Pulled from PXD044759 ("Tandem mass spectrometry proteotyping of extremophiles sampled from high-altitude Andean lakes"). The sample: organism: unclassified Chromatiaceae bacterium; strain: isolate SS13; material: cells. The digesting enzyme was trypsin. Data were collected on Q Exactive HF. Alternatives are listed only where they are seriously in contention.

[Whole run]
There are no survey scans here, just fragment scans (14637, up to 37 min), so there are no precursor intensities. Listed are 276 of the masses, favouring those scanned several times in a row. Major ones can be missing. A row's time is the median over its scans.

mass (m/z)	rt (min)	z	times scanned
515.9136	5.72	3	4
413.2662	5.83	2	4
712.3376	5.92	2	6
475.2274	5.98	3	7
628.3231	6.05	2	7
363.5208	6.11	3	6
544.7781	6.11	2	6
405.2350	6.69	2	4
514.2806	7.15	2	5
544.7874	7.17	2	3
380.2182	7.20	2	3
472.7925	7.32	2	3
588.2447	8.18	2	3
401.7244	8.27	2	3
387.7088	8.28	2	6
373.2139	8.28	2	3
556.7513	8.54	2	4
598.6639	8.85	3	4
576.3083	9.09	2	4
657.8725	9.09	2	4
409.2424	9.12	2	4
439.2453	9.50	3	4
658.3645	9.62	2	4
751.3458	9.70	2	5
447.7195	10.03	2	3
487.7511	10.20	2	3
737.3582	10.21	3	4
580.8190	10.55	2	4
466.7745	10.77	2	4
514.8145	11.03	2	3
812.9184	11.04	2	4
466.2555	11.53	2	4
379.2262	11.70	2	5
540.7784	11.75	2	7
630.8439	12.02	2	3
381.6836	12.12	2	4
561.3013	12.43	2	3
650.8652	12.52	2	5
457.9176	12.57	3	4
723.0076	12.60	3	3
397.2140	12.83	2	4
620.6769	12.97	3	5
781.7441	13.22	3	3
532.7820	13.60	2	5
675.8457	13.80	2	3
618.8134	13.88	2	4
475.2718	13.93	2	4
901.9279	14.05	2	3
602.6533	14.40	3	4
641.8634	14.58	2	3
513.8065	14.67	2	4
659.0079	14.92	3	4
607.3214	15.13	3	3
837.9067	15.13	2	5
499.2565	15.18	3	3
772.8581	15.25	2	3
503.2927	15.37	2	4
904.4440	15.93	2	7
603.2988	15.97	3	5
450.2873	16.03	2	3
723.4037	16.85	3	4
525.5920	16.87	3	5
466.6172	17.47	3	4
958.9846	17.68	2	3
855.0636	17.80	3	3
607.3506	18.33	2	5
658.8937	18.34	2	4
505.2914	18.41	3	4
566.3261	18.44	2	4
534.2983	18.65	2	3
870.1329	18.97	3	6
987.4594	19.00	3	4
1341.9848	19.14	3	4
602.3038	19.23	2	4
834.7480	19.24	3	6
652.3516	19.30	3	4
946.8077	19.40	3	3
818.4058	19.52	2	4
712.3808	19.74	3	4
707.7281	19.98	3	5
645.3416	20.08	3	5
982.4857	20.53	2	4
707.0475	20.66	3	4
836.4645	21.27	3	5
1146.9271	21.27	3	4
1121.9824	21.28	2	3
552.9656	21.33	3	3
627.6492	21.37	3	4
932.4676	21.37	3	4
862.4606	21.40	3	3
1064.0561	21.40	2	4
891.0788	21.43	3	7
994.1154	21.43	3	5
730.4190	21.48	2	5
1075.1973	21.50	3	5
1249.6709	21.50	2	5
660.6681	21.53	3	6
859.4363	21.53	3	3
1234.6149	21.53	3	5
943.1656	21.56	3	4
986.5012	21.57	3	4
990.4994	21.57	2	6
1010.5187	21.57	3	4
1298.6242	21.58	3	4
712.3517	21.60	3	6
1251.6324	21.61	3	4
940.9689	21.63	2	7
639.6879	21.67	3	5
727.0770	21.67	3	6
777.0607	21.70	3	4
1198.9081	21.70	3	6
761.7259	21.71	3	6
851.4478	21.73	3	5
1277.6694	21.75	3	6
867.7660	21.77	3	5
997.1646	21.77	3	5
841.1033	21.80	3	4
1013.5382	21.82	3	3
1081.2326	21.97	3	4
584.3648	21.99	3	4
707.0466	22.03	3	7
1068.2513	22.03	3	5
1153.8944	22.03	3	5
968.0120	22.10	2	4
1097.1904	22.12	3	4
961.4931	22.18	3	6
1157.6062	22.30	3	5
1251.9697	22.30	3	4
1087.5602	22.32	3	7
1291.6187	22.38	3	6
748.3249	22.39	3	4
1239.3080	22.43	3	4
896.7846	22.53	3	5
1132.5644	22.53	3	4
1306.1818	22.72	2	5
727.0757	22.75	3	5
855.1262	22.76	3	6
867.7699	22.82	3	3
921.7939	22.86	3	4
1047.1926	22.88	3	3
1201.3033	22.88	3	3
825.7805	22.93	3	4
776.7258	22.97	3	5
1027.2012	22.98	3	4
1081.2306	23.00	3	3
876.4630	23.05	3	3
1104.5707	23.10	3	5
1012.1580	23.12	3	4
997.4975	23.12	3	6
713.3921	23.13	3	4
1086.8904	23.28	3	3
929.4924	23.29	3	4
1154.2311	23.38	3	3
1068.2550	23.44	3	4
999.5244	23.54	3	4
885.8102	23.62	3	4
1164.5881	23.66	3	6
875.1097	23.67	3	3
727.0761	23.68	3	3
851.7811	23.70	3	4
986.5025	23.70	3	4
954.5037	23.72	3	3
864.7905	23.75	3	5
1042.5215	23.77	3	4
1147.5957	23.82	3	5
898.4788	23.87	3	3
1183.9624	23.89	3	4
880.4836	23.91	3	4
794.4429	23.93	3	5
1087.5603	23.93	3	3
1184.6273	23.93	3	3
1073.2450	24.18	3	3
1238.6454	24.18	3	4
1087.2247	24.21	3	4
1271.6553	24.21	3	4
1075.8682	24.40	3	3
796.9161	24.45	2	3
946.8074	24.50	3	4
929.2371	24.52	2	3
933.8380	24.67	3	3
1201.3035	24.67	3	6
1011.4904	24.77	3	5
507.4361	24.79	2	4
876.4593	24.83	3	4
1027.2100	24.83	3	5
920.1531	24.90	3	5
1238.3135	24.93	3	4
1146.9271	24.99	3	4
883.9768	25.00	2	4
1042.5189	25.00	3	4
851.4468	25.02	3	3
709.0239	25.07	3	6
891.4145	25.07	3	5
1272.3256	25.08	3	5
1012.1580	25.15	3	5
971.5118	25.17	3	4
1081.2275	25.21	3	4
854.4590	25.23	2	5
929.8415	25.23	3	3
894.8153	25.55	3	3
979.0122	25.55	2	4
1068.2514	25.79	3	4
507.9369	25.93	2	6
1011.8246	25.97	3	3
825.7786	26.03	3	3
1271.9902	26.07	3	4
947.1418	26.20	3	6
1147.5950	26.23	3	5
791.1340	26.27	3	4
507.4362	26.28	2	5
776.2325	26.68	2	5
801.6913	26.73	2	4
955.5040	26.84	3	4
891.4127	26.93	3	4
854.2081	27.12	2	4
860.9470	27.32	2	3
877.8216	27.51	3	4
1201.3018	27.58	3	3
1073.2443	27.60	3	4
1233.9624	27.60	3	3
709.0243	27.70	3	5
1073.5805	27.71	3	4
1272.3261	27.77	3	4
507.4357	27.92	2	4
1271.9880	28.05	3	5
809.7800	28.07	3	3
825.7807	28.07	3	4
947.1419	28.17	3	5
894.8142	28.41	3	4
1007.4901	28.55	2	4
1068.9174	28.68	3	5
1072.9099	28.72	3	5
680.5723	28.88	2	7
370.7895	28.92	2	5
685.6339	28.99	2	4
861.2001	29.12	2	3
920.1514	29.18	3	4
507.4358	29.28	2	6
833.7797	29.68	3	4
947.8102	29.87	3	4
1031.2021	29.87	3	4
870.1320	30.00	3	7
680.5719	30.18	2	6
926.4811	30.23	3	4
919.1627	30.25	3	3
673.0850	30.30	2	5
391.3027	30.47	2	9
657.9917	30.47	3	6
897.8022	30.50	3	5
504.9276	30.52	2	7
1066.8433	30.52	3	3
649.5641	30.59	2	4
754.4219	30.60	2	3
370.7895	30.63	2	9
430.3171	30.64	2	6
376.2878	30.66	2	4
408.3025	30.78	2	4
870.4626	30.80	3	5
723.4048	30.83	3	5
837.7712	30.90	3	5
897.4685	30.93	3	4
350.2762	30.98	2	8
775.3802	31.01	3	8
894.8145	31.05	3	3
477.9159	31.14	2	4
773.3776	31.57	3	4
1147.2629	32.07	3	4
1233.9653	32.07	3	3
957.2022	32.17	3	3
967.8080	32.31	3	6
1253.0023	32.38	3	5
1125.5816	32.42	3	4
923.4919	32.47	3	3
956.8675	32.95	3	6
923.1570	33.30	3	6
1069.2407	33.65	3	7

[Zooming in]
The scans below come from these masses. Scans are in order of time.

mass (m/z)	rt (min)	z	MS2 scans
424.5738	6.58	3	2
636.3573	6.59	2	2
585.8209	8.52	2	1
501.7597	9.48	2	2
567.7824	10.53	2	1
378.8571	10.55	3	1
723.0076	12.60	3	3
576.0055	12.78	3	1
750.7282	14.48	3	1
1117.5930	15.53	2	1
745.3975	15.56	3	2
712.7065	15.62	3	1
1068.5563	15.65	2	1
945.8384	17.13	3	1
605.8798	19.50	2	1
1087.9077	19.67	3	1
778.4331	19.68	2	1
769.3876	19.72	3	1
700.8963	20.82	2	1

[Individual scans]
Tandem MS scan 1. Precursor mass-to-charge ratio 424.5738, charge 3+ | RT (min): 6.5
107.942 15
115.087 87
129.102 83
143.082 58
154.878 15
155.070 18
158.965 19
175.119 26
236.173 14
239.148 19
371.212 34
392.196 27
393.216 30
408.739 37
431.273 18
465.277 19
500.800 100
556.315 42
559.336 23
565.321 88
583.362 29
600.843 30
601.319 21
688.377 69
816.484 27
Matches:
* AAEALKEQGAKR (almost certain)
Identified fragments:
175.12: y1
431.27: y4
559.34: y5
688.38: y6
408.74: y7^2+
465.28: y8^2+
500.80: y9^2+
565.32: y10^2+
600.84: y11^2+
143.08: b2
556.32: y10-H2O^2+
115.09: a2

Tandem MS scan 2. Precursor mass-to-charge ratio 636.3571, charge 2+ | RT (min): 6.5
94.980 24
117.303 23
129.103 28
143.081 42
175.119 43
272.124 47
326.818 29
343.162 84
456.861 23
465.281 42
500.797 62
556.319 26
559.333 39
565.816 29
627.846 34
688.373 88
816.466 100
The same neutral mass as scan 1, at another charge and at about the same time. The peaks in common include that scan's b2, y1, y5, y6, y8^2+ and y9^2+.
Matches:
* AAEALKEQGAKR (almost certain)
Identified fragments:
175.12: y1
559.33: y5
688.37: y6
816.47: y7
465.28: y8^2+
500.80: y9^2+
143.08: b2
272.12: b3
343.16: b4
556.32: y10-H2O^2+
627.85: p-NH3^2+

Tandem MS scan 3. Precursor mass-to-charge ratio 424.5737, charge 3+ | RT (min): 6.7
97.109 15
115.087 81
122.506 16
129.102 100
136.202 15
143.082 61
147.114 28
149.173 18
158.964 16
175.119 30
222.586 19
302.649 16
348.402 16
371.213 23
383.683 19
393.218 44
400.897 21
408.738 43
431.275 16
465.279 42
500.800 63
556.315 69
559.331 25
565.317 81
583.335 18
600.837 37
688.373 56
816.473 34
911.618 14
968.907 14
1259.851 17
Same precursor as scan 1 and at about the same time. The peaks in common include that scan's y4, y5, y6, y7^2+, y8^2+, y9^2+, y10^2+ and y11^2+.
Matches:
* AAEALKEQGAKR (almost certain)
Identified fragments:
175.12: y1
431.28: y4
559.33: y5
688.37: y6
816.47: y7
408.74: y7^2+
465.28: y8^2+
500.80: y9^2+
565.32: y10^2+
600.84: y11^2+
400.90: y11^3+
143.08: b2
556.32: y10-H2O^2+
115.09: a2

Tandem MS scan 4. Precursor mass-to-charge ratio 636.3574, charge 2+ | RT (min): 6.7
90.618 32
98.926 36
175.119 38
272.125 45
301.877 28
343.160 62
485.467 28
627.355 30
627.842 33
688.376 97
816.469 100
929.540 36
Same precursor as scan 2 and at about the same time. Recurring here: scan 2's b3, b4, y1, y6 and y7.
Matches:
* AAEALKEQGAKR (highly likely)
Identified fragments:
175.12: y1
688.38: y6
816.47: y7
272.13: b3
343.16: b4
627.36: p-H2O^2+
627.84: p-NH3^2+

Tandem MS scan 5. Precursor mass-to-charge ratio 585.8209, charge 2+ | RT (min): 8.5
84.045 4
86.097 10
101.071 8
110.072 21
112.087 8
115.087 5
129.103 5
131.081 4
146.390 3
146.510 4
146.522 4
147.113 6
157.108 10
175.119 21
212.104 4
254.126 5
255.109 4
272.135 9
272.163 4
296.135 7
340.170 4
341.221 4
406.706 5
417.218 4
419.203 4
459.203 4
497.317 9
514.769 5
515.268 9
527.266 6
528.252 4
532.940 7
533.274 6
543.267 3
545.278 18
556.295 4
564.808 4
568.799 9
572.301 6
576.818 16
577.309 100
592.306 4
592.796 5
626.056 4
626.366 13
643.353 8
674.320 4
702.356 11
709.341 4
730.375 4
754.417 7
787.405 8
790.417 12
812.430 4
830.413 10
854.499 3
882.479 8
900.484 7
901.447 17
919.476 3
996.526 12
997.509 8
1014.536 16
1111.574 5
Matches:
* RNIIEQGANR (almost certain)
Identified fragments:
175.12: y1
417.22: y4
545.28: y5
674.32: y6
787.41: y7
900.48: y8
1014.54: y9
497.32: b4
626.37: b5
754.42: b6
882.48: b8
996.53: b9
157.11: y1-H2O
272.14: y2-NH3
528.25: y5-NH3
997.51: y9-NH3
254.13: b2-NH3
576.82: p-H2O^2+
577.31: p-NH3^2+
341.22: int(NII)
84.05: immonium E-H2O
86.10: immonium L/I
101.07: immonium Q
112.09: immonium R-NH3

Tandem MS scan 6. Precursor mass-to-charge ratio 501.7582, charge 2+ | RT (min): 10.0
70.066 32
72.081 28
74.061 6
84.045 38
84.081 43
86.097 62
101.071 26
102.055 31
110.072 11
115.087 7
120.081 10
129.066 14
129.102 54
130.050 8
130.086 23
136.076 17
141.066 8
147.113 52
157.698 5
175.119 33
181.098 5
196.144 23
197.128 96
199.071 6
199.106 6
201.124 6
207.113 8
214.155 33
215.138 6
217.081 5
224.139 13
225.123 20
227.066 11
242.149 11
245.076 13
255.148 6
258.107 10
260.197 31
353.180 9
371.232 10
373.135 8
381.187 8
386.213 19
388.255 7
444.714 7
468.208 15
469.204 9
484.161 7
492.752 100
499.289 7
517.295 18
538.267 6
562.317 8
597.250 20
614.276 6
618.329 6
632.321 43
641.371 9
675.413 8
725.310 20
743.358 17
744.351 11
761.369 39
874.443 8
Matches:
* QLEDEQLK (almost certain)
Identified fragments:
147.11: y1
260.20: y2
388.26: y3
517.30: y4
632.32: y5
761.37: y6
381.19: y6^2+
874.44: y7
242.15: b2
129.10: y1-H2O
130.09: y1-NH3
371.23: y3-NH3
499.29: y4-H2O
743.36: y6-H2O
744.35: y6-NH3
224.14: b2-H2O
225.12: b2-NH3
353.18: b3-H2O
468.21: b4-H2O
597.25: b5-H2O
725.31: b6-H2O
101.07: a1
214.16: a2
492.75: p-H2O^2+
217.08: int(ED-CO)
227.07: int(ED-H2O)
245.08: int(ED)
258.11: int(EQ)
373.14: int(DEQ)
84.05: immonium E-H2O
84.08: immonium K-NH3
86.10: immonium L/I
102.06: immonium E

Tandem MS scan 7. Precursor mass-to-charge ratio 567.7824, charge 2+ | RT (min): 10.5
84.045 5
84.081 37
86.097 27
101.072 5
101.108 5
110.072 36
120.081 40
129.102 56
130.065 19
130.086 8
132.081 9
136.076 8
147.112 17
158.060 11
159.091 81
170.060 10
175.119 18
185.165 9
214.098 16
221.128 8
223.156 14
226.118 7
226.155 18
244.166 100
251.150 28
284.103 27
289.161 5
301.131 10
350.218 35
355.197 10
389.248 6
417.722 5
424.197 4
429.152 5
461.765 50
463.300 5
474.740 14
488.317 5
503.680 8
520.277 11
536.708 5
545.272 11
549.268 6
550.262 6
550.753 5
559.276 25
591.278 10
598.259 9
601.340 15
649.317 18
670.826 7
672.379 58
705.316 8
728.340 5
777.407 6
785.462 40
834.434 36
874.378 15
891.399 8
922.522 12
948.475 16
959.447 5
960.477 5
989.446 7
Matches:
* WNGKEFEPK (almost certain)
Identified fragments:
147.11: y1
244.17: y2
520.28: y4
649.32: y5
777.41: y6
834.43: y7
417.72: y7^2+
948.48: y8
474.74: y8^2+
301.13: b2
891.40: b7
129.10: y1-H2O
130.09: y1-NH3
226.16: y2-H2O
355.20: y3-H2O
284.10: b2-NH3
598.26: b5-NH3
874.38: b7-NH3
559.28: p-NH3^2+
84.05: immonium E-H2O
84.08: immonium K-NH3
101.11: immonium K
120.08: immonium F
159.09: immonium W

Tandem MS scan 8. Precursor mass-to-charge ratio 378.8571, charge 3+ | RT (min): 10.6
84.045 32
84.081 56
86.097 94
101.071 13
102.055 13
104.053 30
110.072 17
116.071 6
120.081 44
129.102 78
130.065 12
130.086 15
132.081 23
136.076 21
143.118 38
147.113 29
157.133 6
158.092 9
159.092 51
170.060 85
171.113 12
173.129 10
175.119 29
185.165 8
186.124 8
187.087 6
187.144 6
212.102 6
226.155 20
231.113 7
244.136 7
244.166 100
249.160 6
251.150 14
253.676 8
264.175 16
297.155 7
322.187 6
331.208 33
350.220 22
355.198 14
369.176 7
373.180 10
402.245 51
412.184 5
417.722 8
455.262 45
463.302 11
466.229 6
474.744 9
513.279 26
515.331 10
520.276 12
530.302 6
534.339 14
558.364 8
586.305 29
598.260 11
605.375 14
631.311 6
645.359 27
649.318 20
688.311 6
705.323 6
The same neutral mass as scan 7, in a different charge state and at about the same time. Recurring here: that scan's y1, y2, y4, y5, y7^2+ and y8^2+.
Matches:
* WNGKEFEPK (almost certain)
Identified fragments:
147.11: y1
244.17: y2
520.28: y4
649.32: y5
417.72: y7^2+
474.74: y8^2+
129.10: y1-H2O
130.09: y1-NH3
226.16: y2-H2O
355.20: y3-H2O
631.31: y5-H2O
466.23: y8-NH3^2+
598.26: b5-NH3
373.18: p-NH3^3+
84.05: immonium E-H2O
84.08: immonium K-NH3
102.06: immonium E
120.08: immonium F
159.09: immonium W

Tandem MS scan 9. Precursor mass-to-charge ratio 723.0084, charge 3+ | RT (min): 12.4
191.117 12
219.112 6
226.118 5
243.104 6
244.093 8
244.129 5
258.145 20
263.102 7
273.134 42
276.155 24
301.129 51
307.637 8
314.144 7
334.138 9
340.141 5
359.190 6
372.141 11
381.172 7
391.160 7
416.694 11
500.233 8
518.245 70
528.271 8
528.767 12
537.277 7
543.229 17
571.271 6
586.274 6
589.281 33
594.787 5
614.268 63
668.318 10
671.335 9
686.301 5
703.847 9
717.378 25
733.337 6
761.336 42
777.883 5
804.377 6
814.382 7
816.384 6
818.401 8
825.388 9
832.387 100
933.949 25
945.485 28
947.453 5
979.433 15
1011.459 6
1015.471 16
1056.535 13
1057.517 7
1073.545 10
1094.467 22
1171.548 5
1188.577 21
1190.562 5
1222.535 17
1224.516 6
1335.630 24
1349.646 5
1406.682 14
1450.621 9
Matches:
* HYGGQAFAFDQIDKAP[+15.9949]EEK (more likely than not)
Identified fragments:
276.16: y2
518.25: y4
589.28: y5
717.38: y6
359.19: y6^2+
945.49: y8
1073.55: y9
537.28: y9^2+
1188.58: y10
594.79: y10^2+
1406.68: y12
703.85: y12^2+
933.95: y17^2+
1015.47: y18^2+
301.13: b2
543.23: b5
614.27: b6
307.64: b6^2+
761.34: b7
381.17: b7^2+
832.39: b8
416.69: b8^2+
979.43: b9
1094.47: b10
1222.54: b11
1335.63: b12
668.32: b12^2+
1450.62: b13
825.39: b15^2+
258.15: y2-H2O
500.23: y4-H2O
571.27: y5-H2O
814.38: y7-H2O
1056.54: y9-NH3
528.27: y9-H2O^2+
528.77: y9-NH3^2+
1171.55: y10-NH3
586.27: y10-NH3^2+
804.38: y14-NH3^2+
340.14: b3-H2O
816.38: b15-H2O^2+
273.13: a2
733.34: a7
191.12: int(AF-CO)
219.11: int(AF)
244.09: int(DQ)
244.13: int(DK)
263.10: int(FD)
314.14: int(GGQA)
334.14: int(AFD)
372.14: int(P[+15.9949]EE)
391.16: int(FDQ)

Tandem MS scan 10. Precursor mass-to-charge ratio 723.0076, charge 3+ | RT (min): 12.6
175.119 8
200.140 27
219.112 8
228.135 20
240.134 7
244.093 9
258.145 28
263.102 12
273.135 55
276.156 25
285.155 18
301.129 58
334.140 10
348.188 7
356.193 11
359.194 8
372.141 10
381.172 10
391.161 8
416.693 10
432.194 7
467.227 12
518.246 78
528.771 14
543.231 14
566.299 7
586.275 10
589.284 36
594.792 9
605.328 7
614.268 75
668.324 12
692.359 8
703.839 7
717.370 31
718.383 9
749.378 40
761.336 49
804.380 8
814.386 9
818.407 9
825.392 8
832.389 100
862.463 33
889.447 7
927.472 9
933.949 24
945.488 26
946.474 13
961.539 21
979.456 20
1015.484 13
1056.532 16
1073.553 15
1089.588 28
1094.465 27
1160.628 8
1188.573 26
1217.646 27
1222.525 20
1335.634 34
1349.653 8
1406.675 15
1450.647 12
Matches:
* HYGGQAFAFDQIDKAP[+15.9949]EEK (more likely than not)
Identified fragments:
276.16: y2
518.25: y4
589.28: y5
717.37: y6
359.19: y6^2+
945.49: y8
1073.55: y9
1188.57: y10
594.79: y10^2+
668.32: y11^2+
1406.68: y12
703.84: y12^2+
933.95: y17^2+
1015.48: y18^2+
301.13: b2
543.23: b5
614.27: b6
761.34: b7
381.17: b7^2+
416.69: b8^2+
979.46: b9
1094.47: b10
1222.53: b11
1450.65: b13
825.39: b15^2+
258.15: y2-H2O
814.39: y7-H2O
927.47: y8-H2O
1056.53: y9-NH3
528.77: y9-NH3^2+
586.28: y10-NH3^2+
804.38: y14-NH3^2+
273.14: a2
200.14: int(KA)
219.11: int(AF)
244.09: int(DQ)
263.10: int(FD)
334.14: int(AFD)
372.14: int(P[+15.9949]EE)
391.16: int(FDQ)

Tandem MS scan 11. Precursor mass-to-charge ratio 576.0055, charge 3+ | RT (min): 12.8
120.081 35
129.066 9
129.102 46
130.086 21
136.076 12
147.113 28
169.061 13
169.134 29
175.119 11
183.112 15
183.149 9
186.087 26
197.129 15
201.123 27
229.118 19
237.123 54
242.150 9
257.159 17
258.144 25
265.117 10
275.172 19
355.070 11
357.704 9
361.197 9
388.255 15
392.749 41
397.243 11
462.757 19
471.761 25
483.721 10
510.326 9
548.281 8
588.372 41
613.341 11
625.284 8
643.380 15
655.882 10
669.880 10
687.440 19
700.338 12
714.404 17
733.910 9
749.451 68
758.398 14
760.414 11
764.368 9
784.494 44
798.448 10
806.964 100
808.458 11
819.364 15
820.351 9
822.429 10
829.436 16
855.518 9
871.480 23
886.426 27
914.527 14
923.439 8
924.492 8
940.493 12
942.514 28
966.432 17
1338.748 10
Matches:
* IDGFRPGKAPVSIIQK (almost certain)
Identified fragments:
147.11: y1
275.17: y2
388.26: y3
588.37: y5
687.44: y6
784.49: y7
392.75: y7^2+
749.45: y14^2+
806.96: y15^2+
229.12: b2
871.48: b8
942.51: b9
471.76: b9^2+
613.34: b12^2+
1338.75: b13
669.88: b13^2+
129.10: y1-H2O
130.09: y1-NH3
257.16: y2-H2O
798.45: y15-NH3^2+
462.76: b9-H2O^2+
201.12: a2
258.14: a3
914.53: a9
169.13: int(PV-CO)
197.13: int(PV)
242.15: int(IQ)
361.20: int(GFR)
397.24: int(PVSI)
510.33: int(PVSII)
120.08: immonium F

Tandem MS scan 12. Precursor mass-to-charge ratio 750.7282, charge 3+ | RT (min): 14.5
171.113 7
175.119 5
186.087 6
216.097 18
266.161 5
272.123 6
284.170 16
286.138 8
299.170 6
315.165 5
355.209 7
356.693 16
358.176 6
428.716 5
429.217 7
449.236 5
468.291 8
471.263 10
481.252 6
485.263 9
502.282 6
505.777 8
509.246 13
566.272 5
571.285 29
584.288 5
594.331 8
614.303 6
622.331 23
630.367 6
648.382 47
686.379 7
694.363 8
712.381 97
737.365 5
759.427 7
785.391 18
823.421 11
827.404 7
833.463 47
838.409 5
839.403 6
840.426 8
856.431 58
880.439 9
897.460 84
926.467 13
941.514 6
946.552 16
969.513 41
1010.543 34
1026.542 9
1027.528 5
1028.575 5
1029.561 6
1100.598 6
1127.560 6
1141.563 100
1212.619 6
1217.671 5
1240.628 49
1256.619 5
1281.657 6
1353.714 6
Matches:
* TNVGHIYAIGDVIGQPM[+15.9949]LAHK (almost certain)
Identified fragments:
284.17: y2
355.21: y3
468.29: y4
712.38: y6
356.69: y6^2+
897.46: y8
449.24: y8^2+
1010.54: y9
505.78: y9^2+
1281.66: y12
216.10: b2
315.17: b3
509.25: b5
622.33: b6
785.39: b7
856.43: b8
428.72: b8^2+
969.51: b9
485.26: b9^2+
1026.54: b10
1141.56: b11
571.29: b11^2+
1240.63: b12
1353.71: b13
266.16: y2-H2O
648.38: y6-CH4SO
823.42: y7-NH3
833.46: y8-CH4SO
880.44: y8-NH3
946.55: y9-CH4SO
838.41: b8-H2O
839.40: b8-NH3
481.25: a5
594.33: a6
941.51: a9
171.11: int(IG)
186.09: int(GQ)
272.12: int(GDV)
286.14: int(IGD)
299.17: int(IGQ)
429.22: int(PM[+15.9949]LA)
566.27: int(PM[+15.9949]LAH)

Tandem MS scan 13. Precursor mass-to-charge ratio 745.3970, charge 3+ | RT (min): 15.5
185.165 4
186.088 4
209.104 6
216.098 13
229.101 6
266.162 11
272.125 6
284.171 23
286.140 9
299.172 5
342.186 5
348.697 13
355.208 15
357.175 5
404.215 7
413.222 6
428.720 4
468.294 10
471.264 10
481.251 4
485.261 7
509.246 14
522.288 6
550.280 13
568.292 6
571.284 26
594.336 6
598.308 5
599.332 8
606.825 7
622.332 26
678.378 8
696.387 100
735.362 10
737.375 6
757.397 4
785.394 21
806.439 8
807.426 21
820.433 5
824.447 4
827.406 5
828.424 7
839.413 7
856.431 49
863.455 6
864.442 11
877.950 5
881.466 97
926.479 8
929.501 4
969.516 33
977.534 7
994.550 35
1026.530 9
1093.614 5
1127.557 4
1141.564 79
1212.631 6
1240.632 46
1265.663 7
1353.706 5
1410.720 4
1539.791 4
Against scan 12, the neutral mass is about 15.99 Da lighter. Shared peaks include that scan's b10, b11, b11^2+, b12, b13, y2, y3 and y4. Shifted by that mass, divided by the ion's charge: that scan's y6 to 696.39, y6^2+ to 348.70, y8 to 881.47, y9 to 994.55, y12 to 1265.66.
Matches:
* TNVGHIYAIGDVIGQPMLAHK (almost certain)
Identified fragments:
284.17: y2
355.21: y3
468.29: y4
599.33: y5
696.39: y6
348.70: y6^2+
824.45: y7
881.47: y8
994.55: y9
1093.61: y10
1265.66: y12
216.10: b2
509.25: b5
622.33: b6
785.39: b7
856.43: b8
428.72: b8^2+
969.52: b9
485.26: b9^2+
1026.53: b10
1141.56: b11
571.28: b11^2+
1240.63: b12
1353.71: b13
266.16: y2-H2O
404.22: y7-NH3^2+
864.44: y8-NH3
481.25: a5
594.34: a6
757.40: a7
1212.63: a12
186.09: int(GQ)
209.10: int(AH)
229.10: int(PM)
272.13: int(GDV)
286.14: int(IGD)
299.17: int(IGQ)
342.19: int(PML)
357.18: int(AIGD)
413.22: int(PMLA)
550.28: int(PMLAH)

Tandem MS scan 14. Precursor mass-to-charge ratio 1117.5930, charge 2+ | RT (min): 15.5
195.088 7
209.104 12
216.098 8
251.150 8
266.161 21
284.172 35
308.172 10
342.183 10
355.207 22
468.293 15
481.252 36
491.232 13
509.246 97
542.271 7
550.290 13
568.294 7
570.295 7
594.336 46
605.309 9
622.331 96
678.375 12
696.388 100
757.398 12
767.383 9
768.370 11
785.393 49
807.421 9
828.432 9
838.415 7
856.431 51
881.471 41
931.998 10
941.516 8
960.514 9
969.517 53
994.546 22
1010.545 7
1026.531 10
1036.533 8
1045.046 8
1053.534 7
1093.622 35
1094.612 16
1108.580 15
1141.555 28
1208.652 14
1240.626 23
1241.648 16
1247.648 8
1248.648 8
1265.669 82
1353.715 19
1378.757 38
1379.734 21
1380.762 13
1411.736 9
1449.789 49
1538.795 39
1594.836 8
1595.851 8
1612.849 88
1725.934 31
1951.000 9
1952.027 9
Same neutral mass as scan 13, in a different charge state and at about the same time. Recurring here: that scan's y2, y3, y4, y6, y8, y9, y10 and y12.
Matches:
* TNVGHIYAIGDVIGQPMLAHK (almost certain)
Identified fragments:
284.17: y2
355.21: y3
468.29: y4
696.39: y6
881.47: y8
994.55: y9
1093.62: y10
1208.65: y11
1265.67: y12
1378.76: y13
1449.79: y14
1612.85: y15
1725.93: y16
932.00: y17^2+
960.51: y18^2+
216.10: b2
509.25: b5
622.33: b6
785.39: b7
856.43: b8
969.52: b9
1026.53: b10
1141.56: b11
1240.63: b12
1353.72: b13
1538.80: b15
1951.00: b19
266.16: y2-H2O
807.42: y7-NH3
1247.65: y12-H2O
1248.65: y12-NH3
1594.84: y15-H2O
491.23: b5-H2O
605.31: b6-NH3
767.38: b7-H2O
768.37: b7-NH3
838.42: b8-H2O
481.25: a5
594.34: a6
757.40: a7
828.43: a8
941.52: a9
1108.58: p-H2O^2+
195.09: int(GH)
209.10: int(AH)
251.15: int(HI)
308.17: int(GHI)
342.18: int(PML)
1595.85: y15-H2O isotope

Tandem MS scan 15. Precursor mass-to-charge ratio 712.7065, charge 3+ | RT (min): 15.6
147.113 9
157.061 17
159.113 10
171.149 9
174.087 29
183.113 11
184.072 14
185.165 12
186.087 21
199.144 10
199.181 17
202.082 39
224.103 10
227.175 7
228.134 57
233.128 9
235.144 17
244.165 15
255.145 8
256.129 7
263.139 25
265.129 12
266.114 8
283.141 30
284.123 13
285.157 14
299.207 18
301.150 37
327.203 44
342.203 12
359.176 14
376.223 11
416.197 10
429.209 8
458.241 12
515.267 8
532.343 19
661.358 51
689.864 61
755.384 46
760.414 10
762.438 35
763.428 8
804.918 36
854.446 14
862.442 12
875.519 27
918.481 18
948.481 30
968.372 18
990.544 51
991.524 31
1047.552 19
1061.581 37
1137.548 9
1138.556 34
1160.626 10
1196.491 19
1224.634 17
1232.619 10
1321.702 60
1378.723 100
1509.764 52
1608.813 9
Matches:
* NSVGAVVMGPYADLTEGTKVK (almost certain)
Identified fragments:
147.11: y1
532.34: y5
762.44: y7
875.52: y8
990.54: y9
1061.58: y10
1224.63: y11
1321.70: y12
661.36: y12^2+
1378.72: y13
689.86: y13^2+
1509.76: y14
755.38: y14^2+
1608.81: y15
804.92: y15^2+
854.45: y16^2+
918.48: y18^2+
202.08: b2
301.15: b3
429.21: b5
184.07: b2-H2O
283.14: b3-H2O
284.12: b3-NH3
174.09: a2
171.15: int(VV-CO)
199.14: int(VV)
228.13: int(VGA)
327.20: int(VGAV)

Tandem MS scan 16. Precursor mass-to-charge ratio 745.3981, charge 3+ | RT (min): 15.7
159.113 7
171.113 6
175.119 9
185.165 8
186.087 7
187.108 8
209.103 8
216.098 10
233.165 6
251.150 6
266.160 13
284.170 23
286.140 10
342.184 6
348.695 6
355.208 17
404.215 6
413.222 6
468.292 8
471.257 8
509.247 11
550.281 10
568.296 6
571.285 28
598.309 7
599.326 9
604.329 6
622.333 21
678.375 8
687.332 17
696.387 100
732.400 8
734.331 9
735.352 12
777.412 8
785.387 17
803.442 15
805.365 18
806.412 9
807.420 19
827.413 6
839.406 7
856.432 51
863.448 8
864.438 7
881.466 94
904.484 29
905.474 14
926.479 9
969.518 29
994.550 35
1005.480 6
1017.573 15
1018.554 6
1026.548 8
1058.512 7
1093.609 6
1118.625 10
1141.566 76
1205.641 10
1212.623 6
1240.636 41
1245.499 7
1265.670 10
Same neutral mass as scan 14, at another charge and at about the same time. Recurring here: that scan's y2, y3, y4, y6, y8, y9, y10 and y12.
Matches:
* TNVGHIYAIGDVIGQPMLAHK (almost certain)
Identified fragments:
284.17: y2
355.21: y3
468.29: y4
599.33: y5
696.39: y6
348.70: y6^2+
881.47: y8
994.55: y9
1093.61: y10
1265.67: y12
216.10: b2
509.25: b5
622.33: b6
785.39: b7
856.43: b8
969.52: b9
1026.55: b10
1141.57: b11
571.29: b11^2+
1240.64: b12
266.16: y2-H2O
807.42: y7-NH3
404.22: y7-NH3^2+
864.44: y8-NH3
604.33: b6-H2O
839.41: b8-NH3
171.11: int(IG)
186.09: int(GQ)
209.10: int(AH)
251.15: int(HI)
286.14: int(IGD)
342.18: int(PML)
413.22: int(PMLA)
550.28: int(PMLAH)

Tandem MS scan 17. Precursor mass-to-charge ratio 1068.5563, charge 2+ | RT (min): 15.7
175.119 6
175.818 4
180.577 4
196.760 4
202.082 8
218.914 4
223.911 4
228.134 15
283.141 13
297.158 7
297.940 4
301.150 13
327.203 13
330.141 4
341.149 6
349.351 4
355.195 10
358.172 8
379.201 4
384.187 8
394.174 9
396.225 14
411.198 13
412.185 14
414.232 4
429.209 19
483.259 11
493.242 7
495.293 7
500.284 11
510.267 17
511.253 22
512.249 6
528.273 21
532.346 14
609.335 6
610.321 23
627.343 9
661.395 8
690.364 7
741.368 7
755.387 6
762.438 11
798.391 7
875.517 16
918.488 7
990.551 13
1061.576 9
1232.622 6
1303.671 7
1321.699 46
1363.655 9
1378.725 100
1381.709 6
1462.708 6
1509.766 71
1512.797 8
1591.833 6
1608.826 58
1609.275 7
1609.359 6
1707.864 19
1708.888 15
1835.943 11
Same neutral mass as scan 15, at another charge and at about the same time. Recurring here: that scan's y9, y10, y12, y13, y14, y14^2+, y15 and y18^2+.
Matches:
* NSVGAVVMGPYADLTEGTKVK (almost certain)
Identified fragments:
532.35: y5
661.40: y6
762.44: y7
875.52: y8
990.55: y9
1061.58: y10
1321.70: y12
1378.73: y13
1509.77: y14
755.39: y14^2+
1608.83: y15
1835.94: y18
918.49: y18^2+
202.08: b2
301.15: b3
358.17: b4
429.21: b5
528.27: b6
627.34: b7
1303.67: y12-H2O
1591.83: y15-NH3
283.14: b3-H2O
341.15: b4-NH3
411.20: b5-H2O
412.19: b5-NH3
510.27: b6-H2O
511.25: b6-NH3
609.34: b7-H2O
610.32: b7-NH3
741.37: b8-NH3
798.39: b9-NH3
500.28: a6
228.13: int(VGA)
327.20: int(VGAV)

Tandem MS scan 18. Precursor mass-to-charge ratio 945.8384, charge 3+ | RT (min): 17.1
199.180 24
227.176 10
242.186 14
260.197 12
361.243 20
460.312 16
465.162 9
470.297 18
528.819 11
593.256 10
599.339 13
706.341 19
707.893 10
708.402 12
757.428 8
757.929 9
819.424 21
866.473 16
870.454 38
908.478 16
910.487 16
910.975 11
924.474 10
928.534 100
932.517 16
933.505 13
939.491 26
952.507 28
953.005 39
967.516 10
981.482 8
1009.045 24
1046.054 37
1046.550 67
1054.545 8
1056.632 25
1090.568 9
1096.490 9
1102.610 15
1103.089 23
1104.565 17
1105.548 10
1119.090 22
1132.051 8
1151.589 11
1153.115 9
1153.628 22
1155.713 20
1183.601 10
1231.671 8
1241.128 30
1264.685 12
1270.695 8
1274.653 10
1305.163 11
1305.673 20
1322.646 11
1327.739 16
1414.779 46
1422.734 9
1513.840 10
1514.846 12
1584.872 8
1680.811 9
Matches:
* VLKDEGYIADFAVSGDVKPELEVTLK (highly likely)
Identified fragments:
260.20: y2
361.24: y3
460.31: y4
928.53: y8
1056.63: y9
528.82: y9^2+
1155.71: y10
1327.74: y12
1414.78: y13
707.89: y13^2+
1513.84: y14
757.43: y14^2+
1584.87: y15
866.47: y16^2+
1104.57: b10
1322.65: b12
1680.81: b16
242.19: y2-H2O
465.16: int(DEGY)
757.93: y14^2+ isotope
1514.85: y14 isotope

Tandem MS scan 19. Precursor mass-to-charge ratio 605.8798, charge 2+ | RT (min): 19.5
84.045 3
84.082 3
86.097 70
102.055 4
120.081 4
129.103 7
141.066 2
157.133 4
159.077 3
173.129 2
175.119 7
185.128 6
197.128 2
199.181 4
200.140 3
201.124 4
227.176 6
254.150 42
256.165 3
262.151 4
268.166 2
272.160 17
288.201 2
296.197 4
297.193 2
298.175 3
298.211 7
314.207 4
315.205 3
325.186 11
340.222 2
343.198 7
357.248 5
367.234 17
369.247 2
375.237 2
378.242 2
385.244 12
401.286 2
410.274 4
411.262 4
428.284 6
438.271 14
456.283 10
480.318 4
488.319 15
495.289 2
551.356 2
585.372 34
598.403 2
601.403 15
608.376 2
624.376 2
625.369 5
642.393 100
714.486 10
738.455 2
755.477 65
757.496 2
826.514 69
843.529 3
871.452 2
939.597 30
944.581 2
Matches:
* ASILALGPLLSR (almost certain)
Identified fragments:
175.12: y1
262.15: y2
375.24: y3
488.32: y4
585.37: y5
642.39: y6
755.48: y7
378.24: y7^2+
826.51: y8
939.60: y9
159.08: b2
272.16: b3
385.24: b4
456.28: b5
625.37: y6-NH3
738.46: y7-NH3
141.07: b2-H2O
254.15: b3-H2O
367.23: b4-H2O
438.27: b5-H2O
551.36: b6-H2O
608.38: b7-H2O
357.25: a4
428.28: a5
157.13: int(LA-CO)
173.13: int(SI-CO)
185.13: int(LA)
199.18: int(IL-CO)
201.12: int(SI)
227.18: int(IL)
268.17: int(LGP)
296.20: int(SIL-H2O)
298.21: int(ILA)
314.21: int(SIL)
411.26: int(PLLS)
86.10: immonium L/I

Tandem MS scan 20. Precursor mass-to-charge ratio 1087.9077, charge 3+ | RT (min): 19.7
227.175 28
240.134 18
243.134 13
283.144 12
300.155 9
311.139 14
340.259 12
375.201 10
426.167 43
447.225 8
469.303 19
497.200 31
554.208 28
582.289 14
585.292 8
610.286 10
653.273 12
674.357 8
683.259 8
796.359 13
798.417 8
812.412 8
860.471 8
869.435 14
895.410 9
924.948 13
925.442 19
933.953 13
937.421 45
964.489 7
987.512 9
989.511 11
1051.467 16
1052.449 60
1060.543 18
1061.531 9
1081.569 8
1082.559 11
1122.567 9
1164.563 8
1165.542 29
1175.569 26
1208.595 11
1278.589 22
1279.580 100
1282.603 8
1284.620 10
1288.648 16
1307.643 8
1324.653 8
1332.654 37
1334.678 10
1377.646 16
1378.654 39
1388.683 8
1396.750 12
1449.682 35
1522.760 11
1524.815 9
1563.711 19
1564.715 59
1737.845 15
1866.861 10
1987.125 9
Matches:
* LLLEKPDMLILDEPTNHLDAESVAWLER with an M+1 precursor (about even)
* LLLEKPDMLLLDEPTNHLDAESVAWLER with an M+1 precursor (about even)
The sequence fits with Ile and with Leu.
Identified fragments (top candidate):
674.36: y5
860.47: y7
989.51: y8
1060.54: y9
1175.57: y10
1288.65: y11
1737.85: y15
869.44: y15^2+
1866.86: y16
933.95: y16^2+
1332.65: y23^2+
227.18: b2
340.26: b3
469.30: b4
924.95: y16-H2O^2+
925.44: y16-NH3^2+
1081.57: p-H2O^3+
300.16: int(LDA)

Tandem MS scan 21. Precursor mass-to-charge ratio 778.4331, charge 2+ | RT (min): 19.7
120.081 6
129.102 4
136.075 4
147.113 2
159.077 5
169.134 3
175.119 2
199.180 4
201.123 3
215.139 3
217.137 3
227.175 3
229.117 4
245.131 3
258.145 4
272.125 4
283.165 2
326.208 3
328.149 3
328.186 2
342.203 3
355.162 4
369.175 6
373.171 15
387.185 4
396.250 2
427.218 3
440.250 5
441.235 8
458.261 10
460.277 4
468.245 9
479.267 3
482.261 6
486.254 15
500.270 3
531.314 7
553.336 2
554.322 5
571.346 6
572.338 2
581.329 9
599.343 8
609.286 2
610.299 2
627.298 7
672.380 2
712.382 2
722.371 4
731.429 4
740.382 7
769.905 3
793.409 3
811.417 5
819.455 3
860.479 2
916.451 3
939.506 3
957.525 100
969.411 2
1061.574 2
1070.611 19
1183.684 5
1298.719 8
Matches:
* TGVDLLPETVAELAK (almost certain)
Identified fragments:
147.11: y1
460.28: y4
531.31: y5
731.43: y7
860.48: y8
957.53: y9
479.27: y9^2+
1070.61: y10
1183.68: y11
1298.72: y12
159.08: b2
258.15: b3
373.17: b4
486.25: b5
599.34: b6
129.10: y1-H2O
201.12: y2-NH3
939.51: y9-H2O
355.16: b4-H2O
468.25: b5-H2O
581.33: b6-H2O
458.26: a5
571.35: a6
199.18: int(LL-CO)
227.18: int(LL)
229.12: int(DL)
272.13: int(GVD)
328.15: int(PET)
328.19: int(VDL)
342.20: int(DLL)
427.22: int(PETV)
441.24: int(LPET)
627.30: int(PETVAE)

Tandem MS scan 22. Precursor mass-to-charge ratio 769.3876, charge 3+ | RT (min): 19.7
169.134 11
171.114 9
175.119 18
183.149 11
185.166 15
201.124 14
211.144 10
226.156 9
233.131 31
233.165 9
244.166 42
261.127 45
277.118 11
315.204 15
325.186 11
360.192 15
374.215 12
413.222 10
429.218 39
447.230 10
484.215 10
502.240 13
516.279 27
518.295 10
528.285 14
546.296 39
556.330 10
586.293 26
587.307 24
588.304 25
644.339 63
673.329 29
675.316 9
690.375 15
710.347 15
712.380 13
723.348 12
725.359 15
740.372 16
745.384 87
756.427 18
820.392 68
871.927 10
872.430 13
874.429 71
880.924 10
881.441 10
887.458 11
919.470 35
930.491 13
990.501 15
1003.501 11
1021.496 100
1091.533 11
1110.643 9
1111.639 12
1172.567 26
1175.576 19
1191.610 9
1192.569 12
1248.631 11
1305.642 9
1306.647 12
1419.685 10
Matches:
* M[+15.9949]LSVVPLMNGGGLFETGAGGSAPK (almost certain)
Identified fragments:
244.17: y2
315.20: y3
516.28: y6
587.31: y7
644.34: y8
745.38: y9
874.43: y10
1021.50: y11
1191.61: y13
1248.63: y14
1305.64: y15
1419.69: y16
710.35: y16^2+
880.92: y19^2+
261.13: b2
447.23: b4
546.30: b5
756.43: b7
1172.57: b12
226.16: y2-H2O
1003.50: y11-H2O
502.24: y11-H2O^2+
871.93: y19-H2O^2+
872.43: y19-NH3^2+
429.22: b4-H2O
528.29: b5-H2O
233.13: a2
171.11: int(GL)
183.15: int(PL-CO)
201.12: int(LS)
211.14: int(PL)
277.12: int(FE)
1306.65: y15 isotope

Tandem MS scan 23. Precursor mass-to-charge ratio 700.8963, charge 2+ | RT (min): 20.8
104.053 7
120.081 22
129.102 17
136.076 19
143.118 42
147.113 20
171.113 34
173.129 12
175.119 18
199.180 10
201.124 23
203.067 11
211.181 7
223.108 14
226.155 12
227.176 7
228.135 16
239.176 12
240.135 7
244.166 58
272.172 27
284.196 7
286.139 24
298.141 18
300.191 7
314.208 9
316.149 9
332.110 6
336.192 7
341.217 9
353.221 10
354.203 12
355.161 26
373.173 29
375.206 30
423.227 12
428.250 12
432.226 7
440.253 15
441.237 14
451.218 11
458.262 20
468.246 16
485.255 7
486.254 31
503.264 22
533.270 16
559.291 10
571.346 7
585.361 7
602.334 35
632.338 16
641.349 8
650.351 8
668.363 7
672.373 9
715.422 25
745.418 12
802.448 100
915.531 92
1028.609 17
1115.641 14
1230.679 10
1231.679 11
Matches:
* GIDSLLSIVQMPK (about even)
* GLDSLLSIVQMPK (about even)
The sequence fits with Ile and with Leu.
Identified fragments (top candidate):
147.11: y1
244.17: y2
375.21: y3
503.26: y4
602.33: y5
715.42: y6
802.45: y7
915.53: y8
458.26: y8^2+
1028.61: y9
1115.64: y10
1230.68: y11
672.37: y12^2+
171.11: b2
286.14: b3
373.17: b4
486.25: b5
129.10: y1-H2O
226.16: y2-H2O
485.26: y4-H2O
355.16: b4-H2O
468.25: b5-H2O
668.36: b7-H2O
143.12: a2
173.13: int(SL-CO)
199.18: int(LL-CO)
201.12: int(SL)
203.07: int(DS)
227.18: int(LL)
228.14: int(VQ)
298.14: int(IDS-H2O)
300.19: int(SIV)
314.21: int(SLL)
316.15: int(IDS)
341.22: int(IVQ)
428.25: int(SIVQ)
104.05: immonium M
1231.68: y11 isotope

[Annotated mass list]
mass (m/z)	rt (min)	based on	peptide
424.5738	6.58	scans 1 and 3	AAEALKEQGAKR
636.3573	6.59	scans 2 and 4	AAEALKEQGAKR
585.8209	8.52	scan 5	RNIIEQGANR
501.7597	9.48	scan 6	QLEDEQLK
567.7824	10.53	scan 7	WNGKEFEPK
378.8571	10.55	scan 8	WNGKEFEPK
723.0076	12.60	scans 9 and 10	HYGGQAFAFDQIDKAP[+15.9949]EEK (uncertain)
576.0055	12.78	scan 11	IDGFRPGKAPVSIIQK
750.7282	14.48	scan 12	TNVGHIYAIGDVIGQPM[+15.9949]LAHK
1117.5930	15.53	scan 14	TNVGHIYAIGDVIGQPMLAHK
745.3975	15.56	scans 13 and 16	TNVGHIYAIGDVIGQPMLAHK
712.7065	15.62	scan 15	NSVGAVVMGPYADLTEGTKVK
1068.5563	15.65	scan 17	NSVGAVVMGPYADLTEGTKVK
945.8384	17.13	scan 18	VLKDEGYIADFAVSGDVKPELEVTLK
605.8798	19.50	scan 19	ASILALGPLLSR
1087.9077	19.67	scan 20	LLLEKPDMLILDEPTNHLDAESVAWLER with an M+1 precursor (I or L uncertain)
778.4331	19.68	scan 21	TGVDLLPETVAELAK
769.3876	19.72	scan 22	M[+15.9949]LSVVPLMNGGGLFETGAGGSAPK
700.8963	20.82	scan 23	GIDSLLSIVQMPK (I or L uncertain)